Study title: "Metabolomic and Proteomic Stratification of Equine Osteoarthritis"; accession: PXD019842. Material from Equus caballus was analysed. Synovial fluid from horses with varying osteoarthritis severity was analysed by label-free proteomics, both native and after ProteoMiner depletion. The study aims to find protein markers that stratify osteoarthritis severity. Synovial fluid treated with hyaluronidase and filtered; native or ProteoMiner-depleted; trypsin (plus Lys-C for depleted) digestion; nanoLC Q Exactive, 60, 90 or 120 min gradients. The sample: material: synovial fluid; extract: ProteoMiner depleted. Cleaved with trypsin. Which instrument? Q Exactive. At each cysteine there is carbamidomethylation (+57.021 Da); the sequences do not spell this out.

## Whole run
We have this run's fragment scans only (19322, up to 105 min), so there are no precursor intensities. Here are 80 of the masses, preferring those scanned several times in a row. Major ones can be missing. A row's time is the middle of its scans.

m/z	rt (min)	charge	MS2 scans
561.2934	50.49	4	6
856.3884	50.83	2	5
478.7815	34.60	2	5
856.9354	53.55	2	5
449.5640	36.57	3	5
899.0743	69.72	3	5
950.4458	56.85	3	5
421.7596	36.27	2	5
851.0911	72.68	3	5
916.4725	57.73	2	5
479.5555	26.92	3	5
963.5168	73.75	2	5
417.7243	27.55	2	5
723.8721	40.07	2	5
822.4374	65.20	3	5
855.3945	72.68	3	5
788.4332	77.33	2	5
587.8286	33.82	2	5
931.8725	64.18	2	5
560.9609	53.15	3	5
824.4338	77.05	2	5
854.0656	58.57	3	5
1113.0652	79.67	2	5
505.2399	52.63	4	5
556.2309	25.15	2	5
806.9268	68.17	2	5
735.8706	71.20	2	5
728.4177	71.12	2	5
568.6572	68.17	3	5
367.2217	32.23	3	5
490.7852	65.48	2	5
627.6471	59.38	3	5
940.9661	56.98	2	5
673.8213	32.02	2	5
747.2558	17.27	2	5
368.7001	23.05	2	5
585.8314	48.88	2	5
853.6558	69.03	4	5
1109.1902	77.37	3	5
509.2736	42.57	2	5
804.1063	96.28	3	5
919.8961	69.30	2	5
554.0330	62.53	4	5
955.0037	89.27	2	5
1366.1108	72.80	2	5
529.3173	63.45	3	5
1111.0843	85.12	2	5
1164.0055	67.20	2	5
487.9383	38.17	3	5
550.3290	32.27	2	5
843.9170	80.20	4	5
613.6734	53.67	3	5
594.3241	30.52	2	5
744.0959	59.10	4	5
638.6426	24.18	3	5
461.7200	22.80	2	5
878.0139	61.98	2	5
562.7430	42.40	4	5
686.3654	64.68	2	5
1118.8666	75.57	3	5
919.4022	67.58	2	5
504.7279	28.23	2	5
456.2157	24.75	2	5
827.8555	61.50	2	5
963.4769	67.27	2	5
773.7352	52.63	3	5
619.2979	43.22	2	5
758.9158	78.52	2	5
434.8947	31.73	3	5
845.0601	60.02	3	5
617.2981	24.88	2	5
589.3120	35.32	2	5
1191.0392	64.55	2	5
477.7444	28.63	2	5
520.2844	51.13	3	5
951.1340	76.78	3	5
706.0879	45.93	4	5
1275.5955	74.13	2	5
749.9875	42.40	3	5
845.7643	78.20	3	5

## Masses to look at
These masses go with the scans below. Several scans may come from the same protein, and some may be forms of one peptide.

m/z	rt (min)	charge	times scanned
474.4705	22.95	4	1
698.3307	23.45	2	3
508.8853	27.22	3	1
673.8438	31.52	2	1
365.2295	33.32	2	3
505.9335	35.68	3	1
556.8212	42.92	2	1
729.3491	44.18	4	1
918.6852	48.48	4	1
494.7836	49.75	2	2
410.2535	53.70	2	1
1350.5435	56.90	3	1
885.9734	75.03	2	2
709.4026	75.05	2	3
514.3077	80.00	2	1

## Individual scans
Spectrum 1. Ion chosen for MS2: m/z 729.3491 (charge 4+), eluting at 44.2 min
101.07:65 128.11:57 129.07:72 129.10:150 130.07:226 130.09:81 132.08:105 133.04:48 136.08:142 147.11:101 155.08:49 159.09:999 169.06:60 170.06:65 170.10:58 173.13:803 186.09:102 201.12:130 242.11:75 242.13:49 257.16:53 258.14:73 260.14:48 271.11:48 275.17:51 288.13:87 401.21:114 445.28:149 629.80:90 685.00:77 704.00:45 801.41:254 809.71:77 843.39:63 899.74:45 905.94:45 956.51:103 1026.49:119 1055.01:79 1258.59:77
Top hit: SIWTSGSSGPGSASTRHPGSSEPGSDGLQK
Probability: 0.90
Protein: Fibrinogen alpha chain (FGA, A0A3Q2HTG2)
Labelled peaks: 101.07: Q immonium, 129.10: y1-H2O+, 130.09: y1-NH3+, 147.11: y1+, 155.08: GP internal, 159.09: W immonium, 173.13: a2+, 201.12: b2+, 242.11: SGP internal, 257.16: y2-H2O+, 258.14: y2-NH3+, 260.14: WT-CO internal, 275.17: y2+, 288.13: WT internal, 401.21: y8++, 445.28: y4+, 629.80: y13++, 801.41: y8+, 809.71: y26+++, 843.39: y27+++, 1026.49: y21++, 1055.01: y22++, 1258.59: y13+

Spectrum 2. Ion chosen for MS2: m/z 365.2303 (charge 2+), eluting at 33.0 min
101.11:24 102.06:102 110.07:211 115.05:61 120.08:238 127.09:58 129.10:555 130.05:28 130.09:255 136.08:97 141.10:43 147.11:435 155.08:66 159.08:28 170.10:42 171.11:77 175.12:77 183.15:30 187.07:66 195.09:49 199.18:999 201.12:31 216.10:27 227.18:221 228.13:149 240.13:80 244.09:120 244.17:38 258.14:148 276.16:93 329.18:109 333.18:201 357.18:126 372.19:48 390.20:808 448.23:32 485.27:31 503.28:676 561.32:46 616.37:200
Top hit: LLIGGEK
Probability: 0.99
Protein: Fibrinogen alpha chain (FGA, A0A3Q2HTG2)
Labelled peaks: 101.11: K immonium, 102.06: E immonium, 115.05: GG internal, 129.10: y1-H2O+, 130.09: y1-NH3+, 147.11: y1+, 159.08: GE-CO internal, 171.11: IG internal, 187.07: GE internal, 199.18: a2+, 227.18: b2+, 228.13: IGG internal, 244.09: GGE internal, 258.14: y2-H2O+, 276.16: y2+, 333.18: y3+, 357.18: IGGE internal, 372.19: y4-H2O+, 390.20: y4+, 485.27: y5-H2O+, 503.28: y5+, 616.37: y6+

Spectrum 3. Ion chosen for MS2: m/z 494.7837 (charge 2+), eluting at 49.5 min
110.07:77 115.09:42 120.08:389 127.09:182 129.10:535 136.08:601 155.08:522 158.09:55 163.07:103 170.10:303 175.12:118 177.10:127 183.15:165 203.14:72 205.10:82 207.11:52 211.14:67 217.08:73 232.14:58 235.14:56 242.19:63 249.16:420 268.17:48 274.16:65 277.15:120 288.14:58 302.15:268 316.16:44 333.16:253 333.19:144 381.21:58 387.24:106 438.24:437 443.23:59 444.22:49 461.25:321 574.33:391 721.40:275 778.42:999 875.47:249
Top hit: LPGFLQTGR
Probability: 0.99
Protein: S100 calcium binding protein P (S100P, F6Z563)
Labelled peaks: 120.08: F immonium, 127.09: PG-CO internal, 155.08: PG internal, 158.09: y1-NH3+, 175.12: y1+, 177.10: GF-CO internal, 183.15: a2+, 205.10: GF internal, 211.14: b2+, 232.14: y2+, 268.17: b3+, 302.15: PGF internal, 316.16: y3-NH3+, 333.19: y3+, 438.24: y8++, 443.23: y4-H2O+, 444.22: y4-NH3+, 461.25: y4+, 574.33: y5+, 721.40: y6+, 778.42: y7+, 875.47: y8+

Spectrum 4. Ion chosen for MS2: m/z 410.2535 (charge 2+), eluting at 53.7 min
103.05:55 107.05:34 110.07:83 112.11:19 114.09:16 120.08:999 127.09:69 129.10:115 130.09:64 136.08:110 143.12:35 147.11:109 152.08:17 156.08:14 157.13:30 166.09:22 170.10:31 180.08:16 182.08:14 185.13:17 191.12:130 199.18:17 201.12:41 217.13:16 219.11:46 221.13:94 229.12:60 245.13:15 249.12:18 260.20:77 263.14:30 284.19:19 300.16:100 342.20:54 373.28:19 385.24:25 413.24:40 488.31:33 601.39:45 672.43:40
Top hit: FAIDIIK
Probability: 0.99
Protein: inorganic diphosphatase (PPA1, L7MRR5)
Labelled peaks: 120.08: F immonium, 129.10: y1-H2O+, 130.09: y1-NH3+, 147.11: y1+, 157.13: AI-CO internal, 185.13: AI internal, 191.12: a2+, 201.12: ID-CO internal, 219.11: b2+, 229.12: ID internal, 260.20: y2+, 300.16: AID internal, 342.20: IDI internal, 373.28: y3+, 413.24: AIDI internal, 488.31: y4+, 601.39: y5+, 672.43: y6+

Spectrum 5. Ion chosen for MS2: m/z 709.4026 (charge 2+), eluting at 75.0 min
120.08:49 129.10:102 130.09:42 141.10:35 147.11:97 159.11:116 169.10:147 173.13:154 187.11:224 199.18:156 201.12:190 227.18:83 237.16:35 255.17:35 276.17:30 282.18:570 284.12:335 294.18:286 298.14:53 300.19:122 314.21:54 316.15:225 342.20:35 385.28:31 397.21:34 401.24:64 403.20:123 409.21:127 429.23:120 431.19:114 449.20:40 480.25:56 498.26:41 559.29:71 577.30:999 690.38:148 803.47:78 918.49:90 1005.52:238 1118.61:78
Top hit: VSLLSDLLPADFK
Probability: 0.99
Protein: Fibrinogen alpha chain (FGA, A0A3Q2HTG2)
Labelled peaks: 120.08: F immonium, 129.10: y1-H2O+, 130.09: y1-NH3+, 147.11: y1+, 159.11: a2+, 169.10: b2-H2O+, 173.13: SL-CO internal, 187.11: b2+, 199.18: LL-CO internal, 201.12: SL internal, 227.18: LL internal, 276.17: y2-H2O+, 282.18: b3-H2O+, 284.12: PAD internal, 294.18: y2+, 298.14: LSD-H2O internal, 300.19: b3+, 314.21: SLL internal, 316.15: LSD internal, 342.20: DLL internal, 397.21: LPAD internal, 401.24: SLLS internal, 409.21: y3+, 429.23: LLSD internal, 431.19: PADF internal, 480.25: y4+, 559.29: y5-H2O+, 577.30: y5+, 690.38: y6+, 803.47: y7+, 918.49: y8+, 1005.52: y9+, 1118.61: y10+

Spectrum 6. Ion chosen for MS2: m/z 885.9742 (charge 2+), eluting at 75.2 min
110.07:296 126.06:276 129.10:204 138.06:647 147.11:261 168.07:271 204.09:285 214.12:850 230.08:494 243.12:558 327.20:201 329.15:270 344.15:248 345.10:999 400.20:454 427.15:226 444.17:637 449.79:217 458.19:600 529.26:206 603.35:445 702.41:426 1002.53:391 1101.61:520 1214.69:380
Top hit: VNDDIIVNWVNQTLK
Probability: 0.99
Protein: Lymphocyte cytosolic protein 1 (LCP1, A0A5F5Q0H5)
Labelled peaks: 129.10: y1-H2O+, 147.11: y1+, 214.12: b2+, 230.08: ND internal, 327.20: IVN internal, 329.15: b3+, 344.15: DDI internal, 345.10: NDD internal, 400.20: VNW internal, 427.15: b4-NH3+, 444.17: b4+, 458.19: NDDI internal, 603.35: y5+, 702.41: y6+, 1002.53: y8+, 1101.61: y9+, 1214.69: y10+

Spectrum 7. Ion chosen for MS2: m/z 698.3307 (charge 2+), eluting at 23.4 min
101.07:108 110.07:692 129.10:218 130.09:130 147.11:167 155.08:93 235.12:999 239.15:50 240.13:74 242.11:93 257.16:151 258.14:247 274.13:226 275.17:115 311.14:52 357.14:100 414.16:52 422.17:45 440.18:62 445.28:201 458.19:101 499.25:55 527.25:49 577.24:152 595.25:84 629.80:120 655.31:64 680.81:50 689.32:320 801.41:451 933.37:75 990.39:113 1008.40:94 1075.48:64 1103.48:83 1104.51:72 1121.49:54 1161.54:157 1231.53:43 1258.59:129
Compared with scan 1, this peptide measures about 1518.72 Da lighter. The peaks in common include scan 1's y1+, y2+, y4+, y8+, y13+ and y13++.
Top hit: HPGSSEPGSDGLQK
Probability: 0.99
Protein: Fibrinogen alpha chain (FGA, A0A3Q2HTG2)
Labelled peaks: 101.07: Q immonium, 110.07: H immonium, 129.10: y1-H2O+, 130.09: y1-NH3+, 147.11: y1+, 155.08: PG internal, 235.12: b2+, 242.11: PGS internal, 257.16: y2-H2O+, 258.14: y2-NH3+, 274.13: b3-H2O+, 275.17: y2+, 357.14: PGSD internal, 414.16: PGSDG internal, 445.28: y4+, 458.19: PGSSE internal, 527.25: PGSDGL internal, 577.24: b6-H2O+, 595.25: b6+, 629.80: y13++, 689.32: precursor-H2O++, 801.41: y8+, 933.37: b10-H2O+, 990.39: b11-H2O+, 1008.40: b11+, 1103.48: b12-H2O+, 1121.49: b12+, 1161.54: y12+, 1231.53: b13-H2O+, 1258.59: y13+

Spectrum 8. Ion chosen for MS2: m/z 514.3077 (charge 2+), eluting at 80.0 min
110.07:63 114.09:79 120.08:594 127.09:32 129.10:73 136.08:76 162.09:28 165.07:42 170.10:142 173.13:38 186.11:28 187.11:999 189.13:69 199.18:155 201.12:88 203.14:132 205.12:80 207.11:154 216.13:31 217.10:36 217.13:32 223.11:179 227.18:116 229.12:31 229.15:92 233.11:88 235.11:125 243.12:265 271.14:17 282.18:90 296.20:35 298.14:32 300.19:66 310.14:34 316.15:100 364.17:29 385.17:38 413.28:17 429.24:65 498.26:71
Top hit: VSLLSDLLPA
Probability: 0.25
Protein: Fibrinogen alpha chain (FGA, A0A3Q2HTG2), if the peptide is right
Labelled peaks: 187.11: b2+, 282.18: b3-H2O+, 298.14: LSD-H2O internal, 300.19: b3+, 316.15: LSD internal, 413.28: b4+, 429.24: LLSD internal

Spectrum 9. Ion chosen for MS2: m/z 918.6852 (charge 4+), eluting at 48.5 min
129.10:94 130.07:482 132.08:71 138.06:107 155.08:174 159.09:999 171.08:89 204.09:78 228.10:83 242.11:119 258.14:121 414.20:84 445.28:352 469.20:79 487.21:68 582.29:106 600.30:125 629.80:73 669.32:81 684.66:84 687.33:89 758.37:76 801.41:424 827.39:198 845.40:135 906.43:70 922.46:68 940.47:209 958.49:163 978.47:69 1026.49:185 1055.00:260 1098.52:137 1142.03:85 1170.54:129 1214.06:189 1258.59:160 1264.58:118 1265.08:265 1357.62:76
Against scan 1, this peptide measures about 757.34 Da heavier. Recurring here: scan 1's y4+, y8+, y13+, y13++, y21++ and y22++. Shifted by that mass: scan 1's b2+ to 958.49 (b11+ here).
Top hit: PGSSGTLSASIWTSGSSGPGSASTRHPGSSEPGSDGLQK
Probability: 0.90
Protein: Fibrinogen alpha chain (FGA, A0A3Q2HTG2)
Labelled peaks: 129.10: y1-H2O+, 155.08: b2+, 159.09: W immonium, 242.11: b3+, 258.14: y2-NH3+, 414.20: DGLQ internal, 445.28: y4+, 469.20: b6-H2O+, 487.21: b6+, 582.29: b7-H2O+, 600.30: b7+, 629.80: y13++, 669.32: b8-H2O+, 684.66: y21+++, 687.33: b8+, 758.37: b9+, 801.41: y8+, 827.39: b10-H2O+, 845.40: b10+, 940.47: b11-H2O+, 958.49: b11+, 1026.49: y21++, 1055.00: y22++, 1098.52: y23++, 1142.03: y24++, 1170.54: y25++, 1214.06: y26++, 1258.59: y13+, 1264.58: y27++, 1265.08: y27++ 13C, 1357.62: y28++

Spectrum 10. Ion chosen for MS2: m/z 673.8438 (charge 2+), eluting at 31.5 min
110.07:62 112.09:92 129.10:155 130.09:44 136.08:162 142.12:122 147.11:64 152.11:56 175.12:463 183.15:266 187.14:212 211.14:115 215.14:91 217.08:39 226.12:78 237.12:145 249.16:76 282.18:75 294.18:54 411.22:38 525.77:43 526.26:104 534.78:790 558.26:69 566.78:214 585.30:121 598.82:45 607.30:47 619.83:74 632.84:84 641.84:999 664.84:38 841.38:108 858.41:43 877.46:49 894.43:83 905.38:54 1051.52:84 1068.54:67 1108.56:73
Top hit: not identified

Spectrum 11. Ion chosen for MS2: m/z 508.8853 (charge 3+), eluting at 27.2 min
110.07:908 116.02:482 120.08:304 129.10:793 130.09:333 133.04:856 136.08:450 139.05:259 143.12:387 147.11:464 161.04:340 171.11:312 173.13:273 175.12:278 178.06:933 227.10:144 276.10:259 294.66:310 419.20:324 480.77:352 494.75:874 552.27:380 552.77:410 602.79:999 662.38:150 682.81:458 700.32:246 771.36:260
Top hit: CCTDSLAERRPC
Probability: 0.99
Protein: Albumin (ALB, P35747)
Labelled peaks: 133.04: a1+, 161.04: y1-H2O+, 276.10: y2+, 294.66: y4++, 494.75: y8++, 552.27: y9++, 552.77: y9++ 13C, 602.79: y10++, 682.81: y11++, 700.32: y5-NH3+, 771.36: y6-NH3+

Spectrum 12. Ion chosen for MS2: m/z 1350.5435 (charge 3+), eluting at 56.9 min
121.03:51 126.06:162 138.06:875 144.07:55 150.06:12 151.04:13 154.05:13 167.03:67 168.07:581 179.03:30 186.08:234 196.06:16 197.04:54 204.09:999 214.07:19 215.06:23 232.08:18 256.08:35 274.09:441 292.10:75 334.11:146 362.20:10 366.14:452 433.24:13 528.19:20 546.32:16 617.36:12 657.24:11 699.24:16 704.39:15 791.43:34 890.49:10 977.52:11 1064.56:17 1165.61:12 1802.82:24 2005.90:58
Top hit: DFN[Glycan:HexNAc5Hex4NeuAc2]CTTSSVSSALANTK isolated at M+1
Probability: 0.90
Protein: Histidine-rich glycoprotein (hrg, A0A915VF08)
Labelled peaks: 138.06: ox HexNAc fragment, 144.07: ox HexNAc fragment, 168.07: ox HexNAc-2H2O, 186.08: ox HexNAc-H2O, 204.09: ox HexNAc, 274.09: ox NeuAc-H2O, 292.10: ox NeuAc, 362.20: y3+, 366.14: ox HexHexNAc, 433.24: y4+, 528.19: ox Hex2HexNAc, 546.32: y5+, 617.36: y6+, 657.24: ox HexHexNAcNeuAc, 704.39: y7+, 791.43: y8+, 890.49: y9+, 977.52: y10+, 1064.56: y11+, 1165.61: y12+, 1802.82: Y0+, 2005.90: Y1+

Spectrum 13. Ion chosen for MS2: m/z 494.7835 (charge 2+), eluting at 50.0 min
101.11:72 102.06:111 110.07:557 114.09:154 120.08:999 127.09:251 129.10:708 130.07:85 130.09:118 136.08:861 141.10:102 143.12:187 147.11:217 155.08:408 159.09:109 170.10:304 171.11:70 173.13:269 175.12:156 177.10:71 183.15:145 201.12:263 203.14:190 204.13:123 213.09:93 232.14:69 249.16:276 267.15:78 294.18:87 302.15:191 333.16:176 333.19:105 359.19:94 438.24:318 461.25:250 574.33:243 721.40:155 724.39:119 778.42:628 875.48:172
Same precursor as scan 3 and at about the same time. The peaks in common include scan 3's y2+, y3+, y4+, y5+, y6+, y7+, y8+ and y8++.
Top hit: LPGFLQTGR
Probability: 0.99
Protein: S100 calcium binding protein P (S100P, F6Z563)
Labelled peaks: 120.08: F immonium, 175.12: y1+, 183.15: a2+, 232.14: y2+, 302.15: PGF internal, 333.19: y3+, 438.24: y8++, 461.25: y4+, 574.33: y5+, 721.40: y6+, 778.42: y7+, 875.48: y8+

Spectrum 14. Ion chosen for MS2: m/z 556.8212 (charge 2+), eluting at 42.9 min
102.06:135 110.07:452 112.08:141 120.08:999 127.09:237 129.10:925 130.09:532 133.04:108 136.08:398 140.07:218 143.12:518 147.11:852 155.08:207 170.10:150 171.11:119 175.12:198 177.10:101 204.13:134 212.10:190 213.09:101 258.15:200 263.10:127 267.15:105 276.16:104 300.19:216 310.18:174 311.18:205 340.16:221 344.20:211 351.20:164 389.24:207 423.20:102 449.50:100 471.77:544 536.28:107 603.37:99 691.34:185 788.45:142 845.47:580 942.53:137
Top hit: GLPGGQTLLEK
Probability: 0.99
Protein: Apolipoprotein B receptor (APOBR, A0A9L0TJI5)
Labelled peaks: 102.06: E immonium, 129.10: y1-H2O+, 130.09: y1-NH3+, 143.12: a2+, 147.11: y1+, 171.11: b2+, 212.10: PGG internal, 258.15: y2-H2O+, 276.16: y2+, 340.16: PGGQ internal, 389.24: y3+, 471.77: y9++, 603.37: y5+, 788.45: y7+, 845.47: y8+, 942.53: y9+

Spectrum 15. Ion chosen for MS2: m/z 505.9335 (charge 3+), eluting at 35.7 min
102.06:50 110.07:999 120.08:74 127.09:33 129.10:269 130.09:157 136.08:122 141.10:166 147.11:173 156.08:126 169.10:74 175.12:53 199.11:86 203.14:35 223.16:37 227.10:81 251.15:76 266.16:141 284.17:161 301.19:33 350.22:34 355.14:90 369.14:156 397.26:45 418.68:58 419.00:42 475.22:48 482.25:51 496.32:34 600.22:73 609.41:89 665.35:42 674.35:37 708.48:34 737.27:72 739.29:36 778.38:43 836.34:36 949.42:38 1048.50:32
Top hit: APEEEDHVLVLHK
Probability: 0.99
Protein: Protein disulfide-isomerase (P4HB, F7B821)
Labelled peaks: 102.06: E immonium, 110.07: H immonium, 129.10: y1-H2O+, 130.09: y1-NH3+, 141.10: a2+, 147.11: y1+, 169.10: b2+, 199.11: PE-CO internal, 223.16: LH-CO internal, 227.10: PE internal, 251.15: LH internal, 266.16: y2-H2O+, 284.17: y2+, 350.22: HVL internal, 397.26: y3+, 482.25: y12+++, 496.32: y4+, 600.22: PEEED internal, 609.41: y5+, 665.35: y11-H2O++, 674.35: y11++, 708.48: y6+, 737.27: PEEEDH internal

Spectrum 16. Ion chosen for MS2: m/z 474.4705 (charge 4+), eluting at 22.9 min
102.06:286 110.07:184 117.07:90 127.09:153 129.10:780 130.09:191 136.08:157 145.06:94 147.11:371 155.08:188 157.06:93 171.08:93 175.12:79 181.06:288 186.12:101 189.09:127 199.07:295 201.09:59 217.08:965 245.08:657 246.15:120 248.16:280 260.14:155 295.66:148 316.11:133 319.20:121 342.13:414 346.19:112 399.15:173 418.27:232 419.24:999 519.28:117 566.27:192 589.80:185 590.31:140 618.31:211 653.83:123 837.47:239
Top hit: DEAGSEAGPEDPRGAHATK
Probability: 0.99
Protein: Fibrinogen alpha chain (FGA, A0A3Q2HTG2)
Labelled peaks: 102.06: E immonium, 110.07: H immonium, 117.07: GS-CO internal, 127.09: GP-CO internal, 129.10: y1-H2O+, 130.09: y1-NH3+, 145.06: GS internal, 147.11: y1+, 155.08: GP internal, 201.09: EA internal, 217.08: a2+, 245.08: b2+, 248.16: y2+, 316.11: b3+, 319.20: y3+, 342.13: PED internal, 399.15: GPED internal, 419.24: y8++, 519.28: PRGAH internal, 589.80: y11++, 618.31: y12++, 653.83: y13++, 837.47: y8+

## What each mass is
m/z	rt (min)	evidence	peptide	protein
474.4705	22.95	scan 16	DEAGSEAGPEDPRGAHATK	FGA
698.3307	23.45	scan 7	HPGSSEPGSDGLQK	FGA
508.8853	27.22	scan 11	CCTDSLAERRPC	ALB
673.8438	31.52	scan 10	unlabelled	-
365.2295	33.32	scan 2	LLIGGEK	FGA
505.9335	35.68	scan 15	APEEEDHVLVLHK	P4HB
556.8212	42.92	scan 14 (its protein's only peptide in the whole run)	GLPGGQTLLEK	APOBR (rests on one peptide)
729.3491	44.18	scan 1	SIWTSGSSGPGSASTRHPGSSEPGSDGLQK	FGA
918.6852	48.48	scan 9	PGSSGTLSASIWTSGSSGPGSASTRHPGSSEPGSDGLQK	FGA
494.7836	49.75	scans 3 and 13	LPGFLQTGR	S100P
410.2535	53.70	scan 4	FAIDIIK	PPA1
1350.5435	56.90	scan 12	DFN[Glycan:HexNAc5Hex4NeuAc2]CTTSSVSSALANTK isolated at M+1	hrg
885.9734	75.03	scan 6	VNDDIIVNWVNQTLK	LCP1
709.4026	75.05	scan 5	VSLLSDLLPADFK	FGA
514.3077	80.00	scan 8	VSLLSDLLPA (only a guess)	FGA, if the peptide is right

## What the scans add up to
- Scans 1, 2, 5, 7, 9 and 16: 6 peptides of Fibrinogen alpha chain (FGA, A0A3Q2HTG2). These scans cover residues 223-235, 426-464, 548-554 and 691-709 of its 733 residues. Scan 8 may belong here too.